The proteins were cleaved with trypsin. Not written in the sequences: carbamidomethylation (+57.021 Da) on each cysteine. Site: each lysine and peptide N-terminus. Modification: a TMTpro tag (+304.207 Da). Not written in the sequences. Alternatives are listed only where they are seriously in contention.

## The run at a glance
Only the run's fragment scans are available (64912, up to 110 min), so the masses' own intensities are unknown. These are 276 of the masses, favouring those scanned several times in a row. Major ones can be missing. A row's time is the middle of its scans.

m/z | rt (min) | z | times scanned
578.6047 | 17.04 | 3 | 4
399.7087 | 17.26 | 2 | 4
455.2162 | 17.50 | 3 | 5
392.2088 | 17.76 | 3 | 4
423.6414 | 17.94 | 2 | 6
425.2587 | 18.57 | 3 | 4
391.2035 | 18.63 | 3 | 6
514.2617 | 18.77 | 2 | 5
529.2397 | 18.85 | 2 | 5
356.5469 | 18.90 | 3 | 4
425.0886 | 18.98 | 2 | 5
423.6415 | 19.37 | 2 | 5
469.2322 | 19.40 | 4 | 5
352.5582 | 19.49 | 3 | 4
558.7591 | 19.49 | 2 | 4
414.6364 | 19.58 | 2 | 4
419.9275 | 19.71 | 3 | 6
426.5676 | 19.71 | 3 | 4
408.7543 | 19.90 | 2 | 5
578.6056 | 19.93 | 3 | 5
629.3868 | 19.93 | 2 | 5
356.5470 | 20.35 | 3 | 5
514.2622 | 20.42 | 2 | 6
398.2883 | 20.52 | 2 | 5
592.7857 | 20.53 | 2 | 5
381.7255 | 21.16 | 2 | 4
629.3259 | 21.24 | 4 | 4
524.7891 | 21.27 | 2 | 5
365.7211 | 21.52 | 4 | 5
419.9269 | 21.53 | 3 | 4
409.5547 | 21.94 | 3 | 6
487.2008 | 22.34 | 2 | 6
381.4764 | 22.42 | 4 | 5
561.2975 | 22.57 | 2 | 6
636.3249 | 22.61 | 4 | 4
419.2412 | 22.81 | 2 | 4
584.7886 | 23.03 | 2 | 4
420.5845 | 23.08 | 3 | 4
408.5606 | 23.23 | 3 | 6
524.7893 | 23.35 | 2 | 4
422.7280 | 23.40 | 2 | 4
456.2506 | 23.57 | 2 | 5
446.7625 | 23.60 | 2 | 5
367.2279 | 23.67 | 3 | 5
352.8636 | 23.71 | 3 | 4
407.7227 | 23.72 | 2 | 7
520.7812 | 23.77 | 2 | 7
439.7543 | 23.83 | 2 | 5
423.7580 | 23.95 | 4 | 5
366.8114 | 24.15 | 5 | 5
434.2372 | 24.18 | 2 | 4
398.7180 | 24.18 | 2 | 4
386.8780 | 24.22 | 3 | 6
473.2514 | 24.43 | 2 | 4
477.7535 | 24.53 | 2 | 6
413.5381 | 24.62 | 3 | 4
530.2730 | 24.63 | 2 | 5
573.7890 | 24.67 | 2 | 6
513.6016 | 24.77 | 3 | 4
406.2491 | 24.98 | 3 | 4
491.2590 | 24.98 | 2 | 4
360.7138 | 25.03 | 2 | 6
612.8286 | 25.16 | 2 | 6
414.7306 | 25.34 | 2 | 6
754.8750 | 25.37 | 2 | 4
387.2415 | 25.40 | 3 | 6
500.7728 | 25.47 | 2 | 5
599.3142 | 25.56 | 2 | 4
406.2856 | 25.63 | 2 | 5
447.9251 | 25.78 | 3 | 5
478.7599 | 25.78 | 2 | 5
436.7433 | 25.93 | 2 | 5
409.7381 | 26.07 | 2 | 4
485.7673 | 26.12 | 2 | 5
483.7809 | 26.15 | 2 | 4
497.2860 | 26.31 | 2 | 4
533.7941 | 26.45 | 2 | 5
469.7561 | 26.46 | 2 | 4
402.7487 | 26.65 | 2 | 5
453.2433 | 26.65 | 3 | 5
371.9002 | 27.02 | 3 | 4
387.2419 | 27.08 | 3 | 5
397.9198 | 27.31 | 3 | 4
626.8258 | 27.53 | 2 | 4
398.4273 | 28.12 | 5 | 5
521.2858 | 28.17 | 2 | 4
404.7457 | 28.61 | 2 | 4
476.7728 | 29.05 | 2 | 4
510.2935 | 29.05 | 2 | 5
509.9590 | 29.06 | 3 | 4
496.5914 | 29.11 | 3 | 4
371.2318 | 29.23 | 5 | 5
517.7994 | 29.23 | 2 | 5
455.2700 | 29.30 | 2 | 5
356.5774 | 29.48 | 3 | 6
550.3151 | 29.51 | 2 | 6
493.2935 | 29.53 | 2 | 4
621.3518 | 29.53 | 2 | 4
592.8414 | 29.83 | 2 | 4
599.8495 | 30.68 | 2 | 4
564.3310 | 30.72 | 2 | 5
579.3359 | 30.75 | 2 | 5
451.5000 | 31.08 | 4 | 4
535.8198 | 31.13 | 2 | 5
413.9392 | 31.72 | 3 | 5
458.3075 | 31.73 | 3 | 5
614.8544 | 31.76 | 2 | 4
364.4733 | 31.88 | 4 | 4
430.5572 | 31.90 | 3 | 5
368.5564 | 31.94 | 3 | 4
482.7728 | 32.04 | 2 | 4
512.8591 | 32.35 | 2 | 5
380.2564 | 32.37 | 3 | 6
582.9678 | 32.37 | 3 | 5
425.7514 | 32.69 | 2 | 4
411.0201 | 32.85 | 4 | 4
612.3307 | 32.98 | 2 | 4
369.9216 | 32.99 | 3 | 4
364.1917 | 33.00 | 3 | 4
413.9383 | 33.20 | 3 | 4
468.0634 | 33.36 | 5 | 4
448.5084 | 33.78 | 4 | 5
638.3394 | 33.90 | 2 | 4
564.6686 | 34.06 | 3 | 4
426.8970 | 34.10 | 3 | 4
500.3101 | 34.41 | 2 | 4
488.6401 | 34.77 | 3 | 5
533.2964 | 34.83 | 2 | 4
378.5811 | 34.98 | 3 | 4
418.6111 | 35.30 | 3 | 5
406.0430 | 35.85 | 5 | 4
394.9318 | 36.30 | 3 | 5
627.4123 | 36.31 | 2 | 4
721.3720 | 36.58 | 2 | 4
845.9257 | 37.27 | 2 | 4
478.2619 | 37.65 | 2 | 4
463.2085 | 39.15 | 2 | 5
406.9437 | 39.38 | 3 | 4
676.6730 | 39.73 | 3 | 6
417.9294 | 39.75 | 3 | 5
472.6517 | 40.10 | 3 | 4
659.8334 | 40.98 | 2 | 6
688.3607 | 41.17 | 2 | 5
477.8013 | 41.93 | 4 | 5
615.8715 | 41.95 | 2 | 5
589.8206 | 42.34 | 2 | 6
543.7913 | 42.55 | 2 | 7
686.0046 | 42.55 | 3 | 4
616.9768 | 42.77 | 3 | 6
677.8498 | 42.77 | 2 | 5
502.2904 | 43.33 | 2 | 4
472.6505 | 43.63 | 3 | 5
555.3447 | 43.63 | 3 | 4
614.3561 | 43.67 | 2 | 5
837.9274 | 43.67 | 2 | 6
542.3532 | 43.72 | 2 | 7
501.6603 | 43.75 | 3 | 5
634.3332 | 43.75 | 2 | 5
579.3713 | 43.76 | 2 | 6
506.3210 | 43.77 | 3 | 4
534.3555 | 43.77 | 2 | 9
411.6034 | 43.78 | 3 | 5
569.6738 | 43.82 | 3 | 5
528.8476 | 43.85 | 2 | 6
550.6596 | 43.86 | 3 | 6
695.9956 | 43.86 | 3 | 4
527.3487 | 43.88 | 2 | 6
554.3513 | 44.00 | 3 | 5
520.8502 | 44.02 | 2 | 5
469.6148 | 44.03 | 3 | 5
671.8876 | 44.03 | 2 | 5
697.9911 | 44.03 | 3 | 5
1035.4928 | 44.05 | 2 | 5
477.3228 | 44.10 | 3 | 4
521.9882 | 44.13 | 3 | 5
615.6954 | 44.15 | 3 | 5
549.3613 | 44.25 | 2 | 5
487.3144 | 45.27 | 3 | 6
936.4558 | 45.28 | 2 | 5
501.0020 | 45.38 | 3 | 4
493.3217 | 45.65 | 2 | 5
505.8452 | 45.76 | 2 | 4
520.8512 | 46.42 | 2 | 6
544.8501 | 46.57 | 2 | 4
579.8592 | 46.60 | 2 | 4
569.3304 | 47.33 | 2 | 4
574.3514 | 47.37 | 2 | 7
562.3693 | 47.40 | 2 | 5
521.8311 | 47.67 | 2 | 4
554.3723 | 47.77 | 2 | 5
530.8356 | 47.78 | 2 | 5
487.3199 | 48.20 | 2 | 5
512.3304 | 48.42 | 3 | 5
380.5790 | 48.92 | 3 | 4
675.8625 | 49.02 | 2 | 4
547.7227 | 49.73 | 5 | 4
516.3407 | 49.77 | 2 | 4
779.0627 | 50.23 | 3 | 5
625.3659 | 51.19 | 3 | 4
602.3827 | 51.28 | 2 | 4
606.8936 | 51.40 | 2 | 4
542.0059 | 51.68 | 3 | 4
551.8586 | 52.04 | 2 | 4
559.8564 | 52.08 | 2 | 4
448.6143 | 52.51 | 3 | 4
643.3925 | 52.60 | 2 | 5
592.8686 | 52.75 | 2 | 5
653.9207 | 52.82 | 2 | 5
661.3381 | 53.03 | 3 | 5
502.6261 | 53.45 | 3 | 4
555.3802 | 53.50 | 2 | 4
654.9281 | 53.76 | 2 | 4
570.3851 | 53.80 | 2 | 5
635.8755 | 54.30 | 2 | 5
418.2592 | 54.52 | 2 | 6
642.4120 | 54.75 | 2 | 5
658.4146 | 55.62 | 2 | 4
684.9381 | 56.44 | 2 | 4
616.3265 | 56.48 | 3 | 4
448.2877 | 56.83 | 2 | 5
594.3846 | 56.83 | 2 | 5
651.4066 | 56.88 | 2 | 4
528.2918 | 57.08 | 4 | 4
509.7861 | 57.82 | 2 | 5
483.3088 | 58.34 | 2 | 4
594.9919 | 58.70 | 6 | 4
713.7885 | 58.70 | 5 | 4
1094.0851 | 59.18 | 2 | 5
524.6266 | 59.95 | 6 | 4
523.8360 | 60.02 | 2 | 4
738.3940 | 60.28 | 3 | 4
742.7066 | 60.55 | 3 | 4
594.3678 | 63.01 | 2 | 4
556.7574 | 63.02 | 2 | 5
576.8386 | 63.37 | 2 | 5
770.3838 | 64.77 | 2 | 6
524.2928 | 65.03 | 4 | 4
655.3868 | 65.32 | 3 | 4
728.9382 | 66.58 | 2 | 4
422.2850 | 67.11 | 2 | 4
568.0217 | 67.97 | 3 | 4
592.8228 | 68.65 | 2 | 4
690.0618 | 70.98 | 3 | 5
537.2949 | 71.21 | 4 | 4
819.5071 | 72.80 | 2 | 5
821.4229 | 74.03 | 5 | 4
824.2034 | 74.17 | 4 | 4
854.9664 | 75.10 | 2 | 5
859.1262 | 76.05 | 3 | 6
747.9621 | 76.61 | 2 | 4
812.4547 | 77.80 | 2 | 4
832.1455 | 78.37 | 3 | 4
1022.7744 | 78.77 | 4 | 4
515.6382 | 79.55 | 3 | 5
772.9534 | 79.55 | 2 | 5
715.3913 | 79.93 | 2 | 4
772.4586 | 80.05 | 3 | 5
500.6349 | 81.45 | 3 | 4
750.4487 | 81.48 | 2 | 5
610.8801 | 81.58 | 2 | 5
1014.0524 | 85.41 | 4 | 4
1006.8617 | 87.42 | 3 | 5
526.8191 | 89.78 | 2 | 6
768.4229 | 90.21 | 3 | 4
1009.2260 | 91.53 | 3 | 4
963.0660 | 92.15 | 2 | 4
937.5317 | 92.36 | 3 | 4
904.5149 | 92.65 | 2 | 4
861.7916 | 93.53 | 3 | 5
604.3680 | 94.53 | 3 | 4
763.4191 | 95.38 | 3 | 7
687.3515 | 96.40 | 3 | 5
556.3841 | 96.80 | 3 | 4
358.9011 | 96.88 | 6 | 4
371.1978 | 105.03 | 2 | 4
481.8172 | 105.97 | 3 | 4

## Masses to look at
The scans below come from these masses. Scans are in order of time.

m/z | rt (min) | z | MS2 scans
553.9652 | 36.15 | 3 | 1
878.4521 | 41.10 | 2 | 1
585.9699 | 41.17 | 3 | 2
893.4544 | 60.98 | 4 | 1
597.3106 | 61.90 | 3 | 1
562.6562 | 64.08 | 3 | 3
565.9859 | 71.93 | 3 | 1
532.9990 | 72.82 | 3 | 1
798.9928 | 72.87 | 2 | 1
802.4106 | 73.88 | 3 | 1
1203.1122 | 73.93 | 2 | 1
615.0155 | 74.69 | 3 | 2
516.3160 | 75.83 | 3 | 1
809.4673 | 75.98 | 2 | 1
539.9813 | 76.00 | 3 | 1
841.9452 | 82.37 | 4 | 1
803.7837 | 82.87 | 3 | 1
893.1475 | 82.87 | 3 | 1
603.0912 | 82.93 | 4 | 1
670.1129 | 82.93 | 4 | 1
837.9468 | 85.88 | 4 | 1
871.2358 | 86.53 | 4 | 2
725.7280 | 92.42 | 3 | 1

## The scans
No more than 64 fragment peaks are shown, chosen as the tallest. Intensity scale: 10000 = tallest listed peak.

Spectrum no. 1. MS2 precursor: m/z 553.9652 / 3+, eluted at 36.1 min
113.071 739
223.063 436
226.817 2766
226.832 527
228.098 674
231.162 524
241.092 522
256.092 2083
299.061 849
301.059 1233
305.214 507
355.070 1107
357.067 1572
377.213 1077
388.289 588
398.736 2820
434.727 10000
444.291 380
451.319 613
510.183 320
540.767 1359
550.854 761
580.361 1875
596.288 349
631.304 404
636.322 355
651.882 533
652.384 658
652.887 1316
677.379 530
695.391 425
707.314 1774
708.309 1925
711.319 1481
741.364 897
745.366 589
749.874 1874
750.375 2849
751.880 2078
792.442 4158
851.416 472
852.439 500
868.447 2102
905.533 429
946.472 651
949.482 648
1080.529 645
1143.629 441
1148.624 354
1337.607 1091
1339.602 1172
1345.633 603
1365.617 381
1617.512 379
Labelled peaks:
231.16 → b1^2
305.21 → cleaved tag
377.21 → b3^2
434.73 → b4^2
540.77 → b6^2
580.36 → y2
677.38 → y3-18
695.39 → y3
792.44 → y4
851.42 → b4-17
868.45 → b4
1080.53 → b6
Proposed peptide: RYEDPDKE
Confidence: almost certain

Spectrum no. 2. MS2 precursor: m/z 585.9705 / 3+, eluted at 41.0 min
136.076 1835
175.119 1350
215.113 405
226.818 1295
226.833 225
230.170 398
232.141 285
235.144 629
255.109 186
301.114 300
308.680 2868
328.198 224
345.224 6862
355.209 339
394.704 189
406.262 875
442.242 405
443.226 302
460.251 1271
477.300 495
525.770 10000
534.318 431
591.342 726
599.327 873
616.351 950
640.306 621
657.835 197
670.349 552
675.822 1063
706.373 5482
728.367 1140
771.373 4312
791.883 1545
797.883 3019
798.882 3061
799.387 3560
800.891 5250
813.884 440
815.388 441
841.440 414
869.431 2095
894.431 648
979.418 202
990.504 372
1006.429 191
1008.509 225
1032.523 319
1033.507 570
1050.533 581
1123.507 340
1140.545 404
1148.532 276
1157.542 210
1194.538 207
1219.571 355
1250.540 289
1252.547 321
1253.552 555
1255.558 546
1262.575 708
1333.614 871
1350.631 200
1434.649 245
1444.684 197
Labelled peaks:
136.08 → imm. Y
175.12 → y1
215.11 → y2-17
232.14 → y2
301.11 → AGGD internal
308.68 → y5^2
328.20 → y3-17
345.22 → y3
394.70 → y7^2
406.26 → b1
442.24 → y4-18
443.23 → y4-17
460.25 → y4
477.30 → b2
525.77 → y9^2
534.32 → b3
591.34 → b4
599.33 → y5-17
616.35 → y5
640.31 → y12^2
675.82 → y13^2
706.37 → b5
771.37 → y7-17
841.44 → a6
869.43 → b6
1032.52 → y9-18
1033.51 → y9-17
1050.53 → y9
1140.55 → b9
1148.53 → y10-17
1262.58 → y12-17
1333.61 → y13-17
1350.63 → y13
Proposed peptide: TAGGDYVGDRDLGR
Confidence: almost certain

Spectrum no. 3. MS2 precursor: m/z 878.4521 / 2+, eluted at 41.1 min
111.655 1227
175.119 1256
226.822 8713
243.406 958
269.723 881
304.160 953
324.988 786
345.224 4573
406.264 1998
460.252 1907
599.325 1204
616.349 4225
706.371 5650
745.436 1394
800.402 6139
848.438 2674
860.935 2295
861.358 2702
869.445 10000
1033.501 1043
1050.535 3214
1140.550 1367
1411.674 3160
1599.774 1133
Same neutral mass as scan 2, in a different charge state and at about the same time. The peaks in common include scan 2's b1, b5, b9, y1, y3, y4, y5 and y9.
Labelled peaks:
175.12 → y1
345.22 → y3
406.26 → b1
460.25 → y4
599.33 → y5-17
616.35 → y5
706.37 → b5
1033.50 → y9-17
1050.54 → y9
1140.55 → b9
1411.67 → b11
Proposed peptide: TAGGDYVGDRDLGR
Confidence: almost certain

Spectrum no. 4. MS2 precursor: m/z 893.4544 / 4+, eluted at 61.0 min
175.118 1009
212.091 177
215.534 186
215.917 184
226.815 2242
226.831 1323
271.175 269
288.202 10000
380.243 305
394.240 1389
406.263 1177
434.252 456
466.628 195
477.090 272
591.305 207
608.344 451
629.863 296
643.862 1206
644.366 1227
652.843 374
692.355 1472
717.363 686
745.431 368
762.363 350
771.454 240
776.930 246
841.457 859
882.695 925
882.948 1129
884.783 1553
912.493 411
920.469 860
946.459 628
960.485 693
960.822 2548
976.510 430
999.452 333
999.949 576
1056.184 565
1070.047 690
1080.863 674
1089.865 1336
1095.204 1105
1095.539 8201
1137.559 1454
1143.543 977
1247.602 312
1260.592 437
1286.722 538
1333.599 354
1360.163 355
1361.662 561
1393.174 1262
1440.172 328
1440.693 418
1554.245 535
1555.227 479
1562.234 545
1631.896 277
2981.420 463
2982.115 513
Labelled peaks:
175.12 → y1
271.18 → y2-17
288.20 → y2
394.24 → b4^2
406.26 → b1
434.25 → b5-17^2
591.31 → y5
608.34 → b8^2
643.86 → b9^2
644.37 → b9^2 isotope
652.84 → y11^2
692.36 → y6
717.36 → y12^2
762.36 → y21^3
920.47 → y8
960.49 → b24^3
976.51 → b16^2
1095.20 → b28^3
1286.72 → b9
Proposed peptide: TPQRPPAYAPPAEAAEGEERLDLDTSTDIR
Confidence: highly likely

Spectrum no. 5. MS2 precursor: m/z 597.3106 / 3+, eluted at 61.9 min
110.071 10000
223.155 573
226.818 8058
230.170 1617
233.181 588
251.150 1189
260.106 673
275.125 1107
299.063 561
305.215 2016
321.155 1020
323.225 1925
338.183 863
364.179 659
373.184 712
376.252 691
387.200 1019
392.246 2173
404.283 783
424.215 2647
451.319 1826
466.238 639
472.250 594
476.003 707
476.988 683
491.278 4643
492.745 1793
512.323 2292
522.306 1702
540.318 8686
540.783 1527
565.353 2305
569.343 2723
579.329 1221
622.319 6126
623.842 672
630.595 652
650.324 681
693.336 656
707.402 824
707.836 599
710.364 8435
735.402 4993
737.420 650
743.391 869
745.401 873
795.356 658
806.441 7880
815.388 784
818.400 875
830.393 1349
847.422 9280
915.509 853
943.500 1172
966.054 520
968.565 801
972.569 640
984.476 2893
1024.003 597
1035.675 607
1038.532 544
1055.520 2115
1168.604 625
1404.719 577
Labelled peaks:
110.07 → imm. H
223.16 → HL-28 internal
251.15 → HL internal
260.11 → MQ internal
275.13 → HH internal
305.22 → cleaved tag
321.16 → y2-17
338.18 → y2
376.25 → b1
424.22 → y6^2
466.24 → y3
472.25 → b6^2
491.28 → b2
492.75 → y7^2
540.78 → b7^2
622.32 → b3
650.32 → y10^2
693.34 → y5-17
707.40 → a4
707.84 → y11^2
710.36 → y5
735.40 → b4
806.44 → b5
830.39 → y6-17
847.42 → y6
915.51 → a6
943.50 → b6
984.48 → y7
1055.52 → y8
1168.60 → y9
Proposed peptide: ADMLAHHLMQYR
Confidence: almost certain

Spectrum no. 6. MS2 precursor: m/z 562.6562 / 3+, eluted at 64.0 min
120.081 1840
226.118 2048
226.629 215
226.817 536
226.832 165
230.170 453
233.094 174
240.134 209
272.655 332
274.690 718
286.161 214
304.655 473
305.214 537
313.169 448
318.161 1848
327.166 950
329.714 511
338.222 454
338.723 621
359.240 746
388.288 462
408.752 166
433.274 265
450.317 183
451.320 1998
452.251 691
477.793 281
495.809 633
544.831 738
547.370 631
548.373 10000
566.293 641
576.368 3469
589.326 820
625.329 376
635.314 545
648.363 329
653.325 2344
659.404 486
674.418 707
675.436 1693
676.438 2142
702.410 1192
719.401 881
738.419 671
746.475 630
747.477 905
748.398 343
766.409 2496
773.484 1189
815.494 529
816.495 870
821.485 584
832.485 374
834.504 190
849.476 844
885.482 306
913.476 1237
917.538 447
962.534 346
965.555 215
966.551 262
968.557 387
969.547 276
Labelled peaks:
120.08 → imm. F
226.12 → PQ internal
274.69 → y2^2
305.21 → cleaved tag
338.72 → y3^2
451.32 → y1
452.25 → b1
548.37 → y2
566.29 → b2
589.33 → b3-64
625.33 → a3
635.31 → b3-18
653.33 → b3
659.40 → y3-17
676.44 → y3
702.41 → b4-64
738.42 → a4
748.40 → b4-18
766.41 → b4
773.48 → y4
849.48 → b5-64
885.48 → a5
913.48 → b5
Proposed peptide: M[Oxidation]NSLFPQPK
Confidence: almost certain

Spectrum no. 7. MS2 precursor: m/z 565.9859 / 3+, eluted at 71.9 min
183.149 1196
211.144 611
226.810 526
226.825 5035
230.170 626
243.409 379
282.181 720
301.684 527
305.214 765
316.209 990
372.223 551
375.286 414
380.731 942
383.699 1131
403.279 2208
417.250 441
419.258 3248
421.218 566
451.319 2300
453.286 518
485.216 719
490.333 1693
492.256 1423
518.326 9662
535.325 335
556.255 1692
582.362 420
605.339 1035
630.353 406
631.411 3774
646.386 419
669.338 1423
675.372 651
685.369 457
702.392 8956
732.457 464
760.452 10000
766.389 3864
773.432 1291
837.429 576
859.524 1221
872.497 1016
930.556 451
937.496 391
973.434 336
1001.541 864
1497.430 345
Labelled peaks:
183.15 → PL-28 internal
211.14 → PL internal
282.18 → APL internal
305.21 → cleaved tag
383.70 → y6^2
419.26 → b1
421.22 → y3-64
485.22 → y3
490.33 → a2
492.26 → y4-64
518.33 → b2
556.26 → y4
605.34 → y5-64
631.41 → b3
669.34 → y5
702.39 → y6-64
732.46 → a4
760.45 → b4
766.39 → y6
773.43 → y7-64
837.43 → y7
859.52 → b5
872.50 → y8-64
930.56 → b6
1001.54 → y9-64
Proposed peptide: NVIEVAPLAYM[Oxidation]R
Confidence: almost certain

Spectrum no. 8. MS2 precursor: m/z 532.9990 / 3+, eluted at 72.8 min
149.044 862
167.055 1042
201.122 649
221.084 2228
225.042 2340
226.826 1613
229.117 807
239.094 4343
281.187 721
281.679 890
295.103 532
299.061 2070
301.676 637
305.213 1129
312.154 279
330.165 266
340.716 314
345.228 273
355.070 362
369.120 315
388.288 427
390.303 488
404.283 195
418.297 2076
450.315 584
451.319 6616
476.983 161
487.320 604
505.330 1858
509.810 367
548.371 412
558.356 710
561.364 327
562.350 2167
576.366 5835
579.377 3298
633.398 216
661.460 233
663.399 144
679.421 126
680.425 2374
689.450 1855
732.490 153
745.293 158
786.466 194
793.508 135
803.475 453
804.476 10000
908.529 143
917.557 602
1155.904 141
Labelled peaks:
201.12 → LD-28 internal
229.12 → LD internal
281.68 → y2-17^2
305.21 → cleaved tag
312.15 → DLT-18 internal
330.17 → DLT internal
340.72 → y3^2
390.30 → a1
418.30 → b1
451.32 → y1
487.32 → b2-18
505.33 → b2
548.37 → a3
558.36 → b3-18
561.36 → y2-18
562.35 → y2-17
576.37 → b3
579.38 → y2
661.46 → a4
663.40 → y3-17
680.43 → y3
689.45 → b4
786.47 → b5-18
793.51 → y4
804.48 → b5
908.53 → y5
917.56 → b6
Proposed peptide: ISALDLTQK
Confidence: almost certain

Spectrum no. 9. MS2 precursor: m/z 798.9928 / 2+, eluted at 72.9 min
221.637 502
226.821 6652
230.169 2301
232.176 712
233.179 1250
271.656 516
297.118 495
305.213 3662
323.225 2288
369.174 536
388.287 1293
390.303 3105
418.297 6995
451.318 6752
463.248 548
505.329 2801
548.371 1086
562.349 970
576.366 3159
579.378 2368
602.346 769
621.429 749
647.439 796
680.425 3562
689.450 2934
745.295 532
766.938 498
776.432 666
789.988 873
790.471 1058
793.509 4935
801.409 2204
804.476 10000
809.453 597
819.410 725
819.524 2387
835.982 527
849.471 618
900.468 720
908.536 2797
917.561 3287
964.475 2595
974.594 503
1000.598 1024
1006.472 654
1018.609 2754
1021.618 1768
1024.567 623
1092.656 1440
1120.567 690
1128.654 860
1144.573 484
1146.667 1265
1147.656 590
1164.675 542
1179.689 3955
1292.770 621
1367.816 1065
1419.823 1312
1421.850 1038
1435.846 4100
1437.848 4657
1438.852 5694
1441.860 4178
Same neutral mass as scan 8, at another charge and at about the same time. Shared peaks include that scan's b4, b5, b6, y1, y2, y3, y4 and y5.
Labelled peaks:
305.21 → cleaved tag
390.30 → a1
418.30 → b1
451.32 → y1
505.33 → b2
548.37 → a3
562.35 → y2-17
576.37 → b3
579.38 → y2
680.43 → y3
689.45 → b4
789.99 → precursor-18^2
793.51 → y4
804.48 → b5
908.54 → y5
917.56 → b6
1000.60 → b7-18
1018.61 → b7
1021.62 → y6
1092.66 → y7
1128.65 → b8-18
1146.67 → b8
1179.69 → y8
Proposed peptide: ISALDLTQK
Confidence: almost certain

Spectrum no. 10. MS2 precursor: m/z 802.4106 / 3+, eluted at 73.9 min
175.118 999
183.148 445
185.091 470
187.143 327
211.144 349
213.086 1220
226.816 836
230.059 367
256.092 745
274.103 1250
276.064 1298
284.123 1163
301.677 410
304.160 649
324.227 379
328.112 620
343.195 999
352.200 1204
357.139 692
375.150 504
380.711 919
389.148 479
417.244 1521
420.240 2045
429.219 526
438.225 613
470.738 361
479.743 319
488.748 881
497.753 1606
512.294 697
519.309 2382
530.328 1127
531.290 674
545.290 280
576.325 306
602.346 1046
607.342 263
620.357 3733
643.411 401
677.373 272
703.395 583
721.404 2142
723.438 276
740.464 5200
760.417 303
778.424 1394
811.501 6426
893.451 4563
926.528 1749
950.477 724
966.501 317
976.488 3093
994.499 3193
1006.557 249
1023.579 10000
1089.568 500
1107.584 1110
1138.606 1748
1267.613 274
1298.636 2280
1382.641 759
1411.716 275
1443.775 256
Labelled peaks:
175.12 → y1
183.15 → PI-28 internal
185.09 → DP-28 internal
211.14 → PI internal
213.09 → DP internal
256.09 → TGD-18 internal
274.10 → TGD internal
276.06 → CD internal
284.12 → PDA internal
304.16 → y2
324.23 → PII internal
328.11 → DPD internal
375.15 → TTGD internal
389.15 → LCD internal
417.24 → y3
420.24 → b1
512.29 → y9^2
519.31 → b2
530.33 → y4
602.35 → b3-18
607.34 → PDAPII internal
620.36 → b3
643.41 → y5
703.40 → b4-18
721.40 → b4
723.44 → y6-17
740.46 → y6
760.42 → b5-18
778.42 → b5
811.50 → y7
893.45 → b6
926.53 → y8
966.50 → a7
976.49 → b7-18
994.50 → b7
1006.56 → y9-17
1023.58 → y9
1089.57 → b8-18
1107.58 → b8
1138.61 → y10
1267.61 → b9
1298.64 → y11
1382.64 → b10
1411.72 → y12
Proposed peptide: DVTTGDTLCDPDAPIILER
Confidence: almost certain

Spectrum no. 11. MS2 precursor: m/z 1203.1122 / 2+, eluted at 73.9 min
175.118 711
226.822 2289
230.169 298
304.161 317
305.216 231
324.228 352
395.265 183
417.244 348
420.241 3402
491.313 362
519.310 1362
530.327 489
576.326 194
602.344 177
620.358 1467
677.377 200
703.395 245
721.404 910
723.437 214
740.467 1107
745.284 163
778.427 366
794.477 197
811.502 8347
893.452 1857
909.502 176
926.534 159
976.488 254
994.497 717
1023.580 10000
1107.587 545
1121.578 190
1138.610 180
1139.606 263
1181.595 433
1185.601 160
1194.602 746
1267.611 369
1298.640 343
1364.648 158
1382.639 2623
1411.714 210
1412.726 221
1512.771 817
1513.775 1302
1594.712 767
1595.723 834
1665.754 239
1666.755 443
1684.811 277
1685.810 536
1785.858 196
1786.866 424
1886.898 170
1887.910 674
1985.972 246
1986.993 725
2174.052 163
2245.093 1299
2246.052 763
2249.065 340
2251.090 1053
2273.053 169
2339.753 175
Same neutral mass as scan 10, at another charge and at about the same time. Recurring here: scan 10's y4, y6, y7, y8, y9, y10, y11 and y12.
Labelled peaks:
175.12 → y1
304.16 → y2
305.22 → cleaved tag
324.23 → PII internal
395.27 → APII internal
417.24 → y3
420.24 → b1
491.31 → a2
519.31 → b2
530.33 → y4
602.34 → b3-18
620.36 → b3
703.40 → b4-18
721.40 → b4
723.44 → y6-17
740.47 → y6
778.43 → b5
794.48 → y7-17
811.50 → y7
893.45 → b6
909.50 → y8-17
926.53 → y8
976.49 → b7-18
994.50 → b7
1023.58 → y9
1107.59 → b8
1121.58 → y10-17
1138.61 → y10
1194.60 → precursor-17^2
1267.61 → b9
1298.64 → y11
1382.64 → b10
1411.71 → y12
1412.73 → y12 isotope
1512.77 → y13
1513.78 → y13 isotope
1594.71 → b12
1595.72 → b12 isotope
1665.75 → b13
1666.76 → b13 isotope
1684.81 → y15
1685.81 → y15 isotope
1785.86 → y16
1886.90 → y17
1985.97 → y18
Proposed peptide: DVTTGDTLCDPDAPIILER
Confidence: almost certain

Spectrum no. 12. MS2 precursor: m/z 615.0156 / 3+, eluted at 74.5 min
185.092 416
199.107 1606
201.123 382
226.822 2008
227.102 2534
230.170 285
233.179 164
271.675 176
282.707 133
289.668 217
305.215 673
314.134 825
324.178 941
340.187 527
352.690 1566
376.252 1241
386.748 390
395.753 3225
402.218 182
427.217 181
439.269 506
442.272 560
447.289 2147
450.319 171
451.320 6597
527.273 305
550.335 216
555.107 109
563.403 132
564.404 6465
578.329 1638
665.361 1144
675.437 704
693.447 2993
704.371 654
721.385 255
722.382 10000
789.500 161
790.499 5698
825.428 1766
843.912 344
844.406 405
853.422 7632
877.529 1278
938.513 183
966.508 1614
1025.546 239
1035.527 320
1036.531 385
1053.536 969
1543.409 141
Labelled peaks:
185.09 → SP internal
199.11 → PE-28 internal
201.12 → LS internal
227.10 → PE internal
282.71 → y2^2
305.22 → cleaved tag
314.13 → SPE internal
340.19 → PEL internal
376.25 → b1
386.75 → y4-18^2
395.75 → y4^2
427.22 → LSPE internal
439.27 → y5^2
447.29 → b2
451.32 → y1
550.34 → a3
564.40 → y2
578.33 → b3
665.36 → b4
675.44 → y3-18
693.45 → y3
704.37 → b5-18
722.38 → b5
790.50 → y4
825.43 → a6
853.42 → b6
877.53 → y5
938.51 → a7
966.51 → b7
1025.55 → a8
1035.53 → b8-18
1036.53 → b8-18 isotope
1053.54 → b8
Proposed peptide: AAMSGMLSPELK
Confidence: almost certain

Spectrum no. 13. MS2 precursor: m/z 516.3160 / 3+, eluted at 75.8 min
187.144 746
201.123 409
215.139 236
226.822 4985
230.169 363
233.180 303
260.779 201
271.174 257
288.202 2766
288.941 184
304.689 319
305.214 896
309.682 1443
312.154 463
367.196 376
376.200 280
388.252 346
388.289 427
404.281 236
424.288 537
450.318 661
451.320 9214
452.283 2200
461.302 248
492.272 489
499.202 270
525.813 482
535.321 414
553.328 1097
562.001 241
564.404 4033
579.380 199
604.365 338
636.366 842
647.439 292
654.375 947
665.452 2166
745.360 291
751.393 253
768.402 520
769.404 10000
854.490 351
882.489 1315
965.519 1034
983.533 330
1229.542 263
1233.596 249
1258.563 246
Labelled peaks:
187.14 → LT-28 internal
215.14 → LT internal
305.21 → cleaved tag
424.29 → a1
451.32 → y1
452.28 → b1
535.32 → b2-18
553.33 → b2
564.40 → y2
636.37 → b3-18
647.44 → y3-18
654.38 → b3
665.45 → y3
751.39 → b4-18
769.40 → b4
854.49 → a5
882.49 → b5
965.52 → b6-18
983.53 → b6
Proposed peptide: FTTDLTLK
Confidence: almost certain

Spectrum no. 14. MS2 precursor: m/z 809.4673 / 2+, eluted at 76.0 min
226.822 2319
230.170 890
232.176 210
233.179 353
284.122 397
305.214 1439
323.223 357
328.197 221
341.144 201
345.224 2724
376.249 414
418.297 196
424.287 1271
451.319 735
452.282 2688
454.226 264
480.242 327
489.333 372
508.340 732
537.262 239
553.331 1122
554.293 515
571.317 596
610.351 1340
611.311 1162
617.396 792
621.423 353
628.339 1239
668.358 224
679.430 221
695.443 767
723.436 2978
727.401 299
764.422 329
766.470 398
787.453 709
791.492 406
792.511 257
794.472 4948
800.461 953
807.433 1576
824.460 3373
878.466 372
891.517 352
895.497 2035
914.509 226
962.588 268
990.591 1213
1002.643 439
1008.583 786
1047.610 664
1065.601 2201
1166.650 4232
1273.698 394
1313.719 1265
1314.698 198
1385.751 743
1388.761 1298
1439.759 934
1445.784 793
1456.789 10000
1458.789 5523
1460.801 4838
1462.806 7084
Labelled peaks:
284.12 → GPE internal
305.21 → cleaved tag
328.20 → y3-17
341.14 → GPEG internal
345.22 → y3
424.29 → a1
452.28 → b1
480.24 → PVGPE internal
537.26 → PVGPEG internal
553.33 → b2
554.29 → y5-17
571.32 → y5
610.35 → b3
611.31 → y6-17
628.34 → y6
695.44 → a4
723.44 → b4
727.40 → y7
794.47 → b5
800.46 → precursor-18^2
807.43 → y8-17
824.46 → y8
878.47 → y9-17
891.52 → b6
895.50 → y9
990.59 → b7
1008.58 → y10
1047.61 → b8
1065.60 → y11
1166.65 → y12
1273.70 → b10
Proposed peptide: FTGLAPVGPEGLR
Confidence: almost certain
Another precursor seems to contribute: AIQPILEVK (2+), giving y1 451.32, b2 489.33, b3 617.40, y3 679.43, y4 792.51, y6 1002.64

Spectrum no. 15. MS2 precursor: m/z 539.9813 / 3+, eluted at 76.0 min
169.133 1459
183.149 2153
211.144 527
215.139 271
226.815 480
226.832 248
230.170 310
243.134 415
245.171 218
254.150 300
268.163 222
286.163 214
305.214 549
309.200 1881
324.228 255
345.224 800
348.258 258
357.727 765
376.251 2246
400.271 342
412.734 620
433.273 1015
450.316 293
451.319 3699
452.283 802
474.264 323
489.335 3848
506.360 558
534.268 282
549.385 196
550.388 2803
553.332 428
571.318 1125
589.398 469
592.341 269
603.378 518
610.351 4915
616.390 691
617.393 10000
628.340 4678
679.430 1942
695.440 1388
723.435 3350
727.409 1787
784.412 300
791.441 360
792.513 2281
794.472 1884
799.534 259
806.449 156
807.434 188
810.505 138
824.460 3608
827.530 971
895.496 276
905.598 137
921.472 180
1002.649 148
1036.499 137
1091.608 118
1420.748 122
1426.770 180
The same neutral mass as scan 14, at another charge and at about the same time. Shared peaks include scan 14's b4, b5, y3, y5, y6, y7, y8 and y9.
Labelled peaks:
254.15 → PVG internal
268.16 → APV internal
286.16 → y5^2
305.21 → cleaved tag
345.22 → y3
412.73 → y8^2
452.28 → b1
474.26 → y4
553.33 → b2
571.32 → y5
592.34 → b3-18
610.35 → b3
628.34 → y6
695.44 → a4
723.44 → b4
727.41 → y7
794.47 → b5
806.45 → y8-18
807.43 → y8-17
824.46 → y8
895.50 → y9
Proposed peptide: FTGLAPVGPEGLR
Confidence: almost certain
Another precursor seems to contribute: QIGMIFQDHHLLMDR (4+), giving y4 534.27, b3 603.38, y6 784.41, y7 921.47, y8 1036.50

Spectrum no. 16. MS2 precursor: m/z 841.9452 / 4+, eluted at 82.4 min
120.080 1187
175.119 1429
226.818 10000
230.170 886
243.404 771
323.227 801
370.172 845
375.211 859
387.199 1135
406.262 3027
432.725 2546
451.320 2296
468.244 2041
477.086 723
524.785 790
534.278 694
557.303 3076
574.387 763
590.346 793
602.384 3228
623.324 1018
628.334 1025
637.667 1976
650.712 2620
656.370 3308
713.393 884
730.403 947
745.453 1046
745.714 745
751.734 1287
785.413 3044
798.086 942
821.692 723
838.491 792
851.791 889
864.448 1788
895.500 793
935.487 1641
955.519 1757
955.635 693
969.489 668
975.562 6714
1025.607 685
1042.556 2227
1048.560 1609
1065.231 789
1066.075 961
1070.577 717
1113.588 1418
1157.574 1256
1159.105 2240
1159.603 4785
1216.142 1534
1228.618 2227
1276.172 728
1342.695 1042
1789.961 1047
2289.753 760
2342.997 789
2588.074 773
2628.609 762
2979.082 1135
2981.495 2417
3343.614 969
Labelled peaks:
175.12 → y1
370.17 → y3-17
387.20 → y3
406.26 → b1
557.30 → y5
574.39 → a3
602.38 → b3
637.67 → b14^3
656.37 → y6
785.41 → y7
864.45 → b5
935.49 → b6
955.52 → y9
1042.56 → y10
1048.56 → b7
1066.08 → y20^2
1113.59 → y11
1159.11 → y21^2
1159.60 → y21^2 isotope
1228.62 → y12
1789.96 → y17
Proposed peptide: TPVM[Oxidation]DALWANRPHTLIDASGLEVGLPDR
Confidence: almost certain

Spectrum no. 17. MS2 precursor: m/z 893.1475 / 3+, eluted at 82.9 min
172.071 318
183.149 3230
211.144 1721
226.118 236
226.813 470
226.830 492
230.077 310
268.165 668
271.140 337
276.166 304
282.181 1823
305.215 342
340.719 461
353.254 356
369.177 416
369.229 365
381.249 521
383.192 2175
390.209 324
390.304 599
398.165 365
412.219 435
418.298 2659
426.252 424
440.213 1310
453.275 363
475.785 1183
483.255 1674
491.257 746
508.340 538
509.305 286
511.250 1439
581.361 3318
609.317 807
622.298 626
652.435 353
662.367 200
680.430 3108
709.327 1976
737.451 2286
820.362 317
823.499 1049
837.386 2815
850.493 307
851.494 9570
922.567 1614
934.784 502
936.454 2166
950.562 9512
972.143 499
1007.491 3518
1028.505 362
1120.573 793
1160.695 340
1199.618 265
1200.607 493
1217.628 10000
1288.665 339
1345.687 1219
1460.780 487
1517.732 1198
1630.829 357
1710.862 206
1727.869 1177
Labelled peaks:
172.07 → GN internal
183.15 → PI-28 internal
211.14 → PI internal
226.12 → GAP internal
230.08 → GDG internal
268.17 → PIG internal
271.14 → VGN internal
276.17 → y2
282.18 → API internal
305.22 → cleaved tag
381.25 → PIAV internal
383.19 → PIGD internal
390.21 → y3
390.30 → a1
418.30 → b1
440.21 → PIGDG internal
491.26 → y4
509.31 → PIAVQ internal
511.25 → PIGDGA internal
581.36 → b2
609.32 → y11^2
622.30 → y5
652.44 → a3
680.43 → b3
709.33 → y6
737.45 → b4
820.36 → y7-17
823.50 → a5
837.39 → y7
851.49 → b5
922.57 → a6
936.45 → y8
950.56 → b6
1007.49 → y9
1120.57 → y10
1160.70 → b8
1199.62 → y11-18
1200.61 → y11-17
1217.63 → y11
1288.67 → y12
1345.69 → y13
1517.73 → y15
1630.83 → y16
1727.87 → y17
Proposed peptide: IYVGNVPIGDGAPIAVQSMTNTR
Confidence: almost certain

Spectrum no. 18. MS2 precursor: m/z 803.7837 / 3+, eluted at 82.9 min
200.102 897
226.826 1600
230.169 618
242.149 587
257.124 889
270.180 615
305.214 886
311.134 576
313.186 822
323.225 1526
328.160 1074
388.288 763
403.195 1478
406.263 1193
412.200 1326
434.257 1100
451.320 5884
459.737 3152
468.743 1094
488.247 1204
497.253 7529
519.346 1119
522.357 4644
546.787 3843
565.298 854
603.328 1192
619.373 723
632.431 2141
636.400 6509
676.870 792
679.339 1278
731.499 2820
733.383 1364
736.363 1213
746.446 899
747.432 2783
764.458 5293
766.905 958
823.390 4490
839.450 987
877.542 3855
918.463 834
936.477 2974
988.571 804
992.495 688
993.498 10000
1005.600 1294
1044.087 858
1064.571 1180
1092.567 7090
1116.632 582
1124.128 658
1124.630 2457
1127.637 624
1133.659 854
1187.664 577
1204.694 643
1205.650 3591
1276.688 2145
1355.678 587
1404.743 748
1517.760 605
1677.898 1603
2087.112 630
Labelled peaks:
200.10 → AQ internal
242.15 → QL internal
257.12 → QQ internal
270.18 → LGV internal
305.21 → cleaved tag
313.19 → LAQ internal
328.16 → AQQ internal
406.26 → a1
434.26 → b1
451.32 → y1
522.36 → y2
565.30 → b2
619.37 → y3-17
636.40 → y3
679.34 → b3
736.36 → b4
746.45 → y4-18
747.43 → y4-17
764.46 → y4
823.39 → b5
877.54 → y5
918.46 → b6-18
936.48 → b6
988.57 → y6-17
993.50 → b7
1005.60 → y6
1064.57 → a8
1092.57 → b8
1116.63 → y7-17
1133.66 → y7
1204.69 → y8
1205.65 → b9
1276.69 → b10
1404.74 → b11
Proposed peptide: EMNGSLGVLAQQLQNAK
Confidence: almost certain

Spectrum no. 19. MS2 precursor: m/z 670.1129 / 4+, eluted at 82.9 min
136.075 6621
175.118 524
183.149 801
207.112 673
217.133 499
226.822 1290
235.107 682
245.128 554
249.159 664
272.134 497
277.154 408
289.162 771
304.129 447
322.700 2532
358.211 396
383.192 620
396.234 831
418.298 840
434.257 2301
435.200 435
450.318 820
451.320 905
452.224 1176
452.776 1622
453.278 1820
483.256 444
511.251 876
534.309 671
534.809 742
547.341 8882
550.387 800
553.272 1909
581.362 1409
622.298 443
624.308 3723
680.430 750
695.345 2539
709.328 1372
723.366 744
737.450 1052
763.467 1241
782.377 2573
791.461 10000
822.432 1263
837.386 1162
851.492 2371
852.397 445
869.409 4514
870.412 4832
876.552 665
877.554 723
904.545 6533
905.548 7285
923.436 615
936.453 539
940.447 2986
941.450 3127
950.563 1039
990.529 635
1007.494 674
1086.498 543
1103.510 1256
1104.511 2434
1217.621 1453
The same neutral mass as scan 17, at another charge and at about the same time. The peaks in common include scan 17's b5, b6, y5, y6, y7, y8, y9 and y11.
Labelled peaks:
136.08 → imm. Y
175.12 → y1
418.30 → b1
581.36 → b2
622.30 → y5
680.43 → b3
709.33 → y6
737.45 → b4
837.39 → y7
851.49 → b5
936.45 → y8
950.56 → b6
1007.49 → y9
1217.62 → y11
Proposed peptide: IYVGNVPIGDGAPIAVQSMTNTR
Confidence: highly likely
Another precursor seems to contribute: EIPFLYASSAATYGGR (3+), giving y3 289.16, y4 452.22, b2 547.34, y5 553.27, y6 624.31, y7 695.35, y8 782.38, b4 791.46, y9 869.41, b5 904.55, y10 940.45, y11 1103.51

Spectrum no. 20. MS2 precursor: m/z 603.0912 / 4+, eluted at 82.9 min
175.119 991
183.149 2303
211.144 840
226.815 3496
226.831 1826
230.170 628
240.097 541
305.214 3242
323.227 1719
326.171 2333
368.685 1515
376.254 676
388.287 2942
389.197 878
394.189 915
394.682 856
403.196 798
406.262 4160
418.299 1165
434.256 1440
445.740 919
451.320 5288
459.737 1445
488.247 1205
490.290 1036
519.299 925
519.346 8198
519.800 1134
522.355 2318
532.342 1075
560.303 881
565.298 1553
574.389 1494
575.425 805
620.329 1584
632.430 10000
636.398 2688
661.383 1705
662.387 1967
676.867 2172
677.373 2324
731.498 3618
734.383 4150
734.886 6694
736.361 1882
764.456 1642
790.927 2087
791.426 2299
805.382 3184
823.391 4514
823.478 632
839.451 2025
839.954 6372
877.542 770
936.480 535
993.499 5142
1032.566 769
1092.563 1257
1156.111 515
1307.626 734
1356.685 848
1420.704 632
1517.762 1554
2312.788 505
Same neutral mass as scan 18, at another charge and at about the same time. Recurring here: that scan's b6, b7, b8, y1, y2, y3, y4 and y5.
Labelled peaks:
305.21 → cleaved tag
406.26 → a1
434.26 → b1
451.32 → y1
522.36 → y2
565.30 → b2
636.40 → y3
736.36 → b4
764.46 → y4
805.38 → b5-18
823.39 → b5
877.54 → y5
936.48 → b6
993.50 → b7
1092.56 → b8
Proposed peptide: EMNGSLGVLAQQLQNAK
Confidence: almost certain

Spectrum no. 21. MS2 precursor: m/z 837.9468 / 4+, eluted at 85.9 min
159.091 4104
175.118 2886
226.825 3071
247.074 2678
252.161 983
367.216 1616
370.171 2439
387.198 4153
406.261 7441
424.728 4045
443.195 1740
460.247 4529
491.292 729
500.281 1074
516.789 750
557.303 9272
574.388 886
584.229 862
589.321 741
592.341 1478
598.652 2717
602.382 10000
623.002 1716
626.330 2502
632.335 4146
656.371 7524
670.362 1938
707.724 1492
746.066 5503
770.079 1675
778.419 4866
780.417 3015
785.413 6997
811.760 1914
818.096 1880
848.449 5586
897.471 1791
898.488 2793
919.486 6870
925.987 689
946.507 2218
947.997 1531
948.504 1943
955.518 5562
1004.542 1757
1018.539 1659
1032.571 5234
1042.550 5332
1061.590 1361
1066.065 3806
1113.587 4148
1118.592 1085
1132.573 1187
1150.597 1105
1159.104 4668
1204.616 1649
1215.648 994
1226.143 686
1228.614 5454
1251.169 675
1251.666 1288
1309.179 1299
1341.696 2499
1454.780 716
Relative to scan 16, this peptide measures about 15.99 Da lighter. Recurring here: that scan's y6, y7, y9, y10, y11, y12, y20^2 and y21^2. Shifted by that mass, divided by the ion's charge: scan 16's b5 to 848.45, b6 to 919.49, b7 to 1032.57, b14^3 to 632.34.
Labelled peaks:
159.09 → imm. W
175.12 → y1
247.07 → MD internal
370.17 → y3-17
387.20 → y3
406.26 → b1
443.20 → PVMD internal
500.28 → y4
557.30 → y5
574.39 → a3
598.65 → b13^3
602.38 → b3
632.34 → b14^3
656.37 → y6
707.72 → b16^3
746.07 → b17^3
778.42 → y15^2
780.42 → b11^2
785.41 → y7
848.45 → b5
897.47 → b13^2
919.49 → b6
948.00 → b14^2
948.50 → b14^2 isotope
955.52 → y9
1004.54 → b15^2
1032.57 → b7
1042.55 → y10
1066.07 → y20^2
1113.59 → y11
1118.59 → b17^2
1150.60 → y21-17^2
1159.10 → y21^2
1215.65 → y22^2
1226.14 → b20^2
1228.61 → y12
1251.17 → y23^2
1251.67 → y23^2 isotope
1341.70 → y13
1454.78 → y14
Proposed peptide: TPVMDALWANRPHTLIDASGLEVGLPDR
Confidence: almost certain

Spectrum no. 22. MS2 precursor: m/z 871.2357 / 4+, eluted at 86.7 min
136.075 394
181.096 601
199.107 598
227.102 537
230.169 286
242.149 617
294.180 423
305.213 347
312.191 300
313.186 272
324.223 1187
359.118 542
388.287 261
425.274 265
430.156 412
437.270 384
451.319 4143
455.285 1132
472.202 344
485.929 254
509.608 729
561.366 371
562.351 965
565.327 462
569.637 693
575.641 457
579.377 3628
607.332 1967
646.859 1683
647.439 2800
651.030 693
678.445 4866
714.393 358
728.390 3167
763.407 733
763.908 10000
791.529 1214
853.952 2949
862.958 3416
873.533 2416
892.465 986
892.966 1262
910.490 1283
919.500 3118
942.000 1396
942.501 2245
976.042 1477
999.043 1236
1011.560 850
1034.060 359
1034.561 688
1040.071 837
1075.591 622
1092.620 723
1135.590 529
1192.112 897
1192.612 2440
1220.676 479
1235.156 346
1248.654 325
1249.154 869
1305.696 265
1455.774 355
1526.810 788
Labelled peaks:
136.08 → imm. Y
305.21 → cleaved tag
324.22 → y3^2
437.27 → y5^2
451.32 → y1
647.44 → y3
873.53 → y5
892.47 → b13^2
892.97 → b13^2 isotope
942.00 → b14^2
942.50 → b14^2 isotope
1034.06 → b16^2
1034.56 → b16^2 isotope
1192.11 → b20^2
1192.61 → b20^2 isotope
1220.68 → y20-17^2
1248.65 → b21^2
1249.15 → b21^2 isotope
Proposed peptide: SLNFATSDNRPLYVIASDGGLLPEPVK
Confidence: highly likely

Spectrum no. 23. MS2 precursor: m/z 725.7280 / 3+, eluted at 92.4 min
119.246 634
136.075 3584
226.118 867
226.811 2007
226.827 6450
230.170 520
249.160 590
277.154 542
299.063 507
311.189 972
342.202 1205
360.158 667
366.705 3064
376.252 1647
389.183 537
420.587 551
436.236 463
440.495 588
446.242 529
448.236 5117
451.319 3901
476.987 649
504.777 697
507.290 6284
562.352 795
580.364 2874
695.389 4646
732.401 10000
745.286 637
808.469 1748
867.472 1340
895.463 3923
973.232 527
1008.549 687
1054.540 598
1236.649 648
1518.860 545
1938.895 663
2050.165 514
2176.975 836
Labelled peaks:
136.08 → imm. Y
226.12 → PQ internal
249.16 → YI-28 internal
277.15 → YI internal
342.20 → ILD internal
360.16 → LDM internal
376.25 → b1
389.18 → PQY internal
451.32 → y1
507.29 → b2
562.35 → y2-18
580.36 → y2
695.39 → y3
732.40 → b4
808.47 → y4
867.47 → a5
895.46 → b5
1008.55 → b6
1054.54 → y6
1236.65 → b8
Proposed peptide: AMPQYILDMLDEK
Confidence: almost certain

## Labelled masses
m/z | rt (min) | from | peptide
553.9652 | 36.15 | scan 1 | RYEDPDKE
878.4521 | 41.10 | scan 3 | TAGGDYVGDRDLGR
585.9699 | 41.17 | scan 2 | TAGGDYVGDRDLGR
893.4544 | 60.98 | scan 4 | TPQRPPAYAPPAEAAEGEERLDLDTSTDIR
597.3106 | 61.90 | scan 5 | ADMLAHHLMQYR
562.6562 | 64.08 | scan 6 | M[Oxidation]NSLFPQPK
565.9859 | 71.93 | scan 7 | NVIEVAPLAYM[Oxidation]R
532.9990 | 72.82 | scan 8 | ISALDLTQK
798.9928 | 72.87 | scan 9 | ISALDLTQK
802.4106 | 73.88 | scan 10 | DVTTGDTLCDPDAPIILER
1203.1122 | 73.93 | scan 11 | DVTTGDTLCDPDAPIILER
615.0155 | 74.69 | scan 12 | AAMSGMLSPELK
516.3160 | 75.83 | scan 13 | FTTDLTLK
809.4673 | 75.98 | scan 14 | FTGLAPVGPEGLR
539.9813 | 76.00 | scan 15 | FTGLAPVGPEGLR
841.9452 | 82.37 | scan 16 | TPVM[Oxidation]DALWANRPHTLIDASGLEVGLPDR
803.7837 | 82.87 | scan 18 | EMNGSLGVLAQQLQNAK
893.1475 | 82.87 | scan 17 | IYVGNVPIGDGAPIAVQSMTNTR
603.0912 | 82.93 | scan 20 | EMNGSLGVLAQQLQNAK
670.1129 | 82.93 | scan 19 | IYVGNVPIGDGAPIAVQSMTNTR
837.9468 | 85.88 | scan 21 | TPVMDALWANRPHTLIDASGLEVGLPDR
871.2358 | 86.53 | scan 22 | SLNFATSDNRPLYVIASDGGLLPEPVK
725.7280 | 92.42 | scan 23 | AMPQYILDMLDEK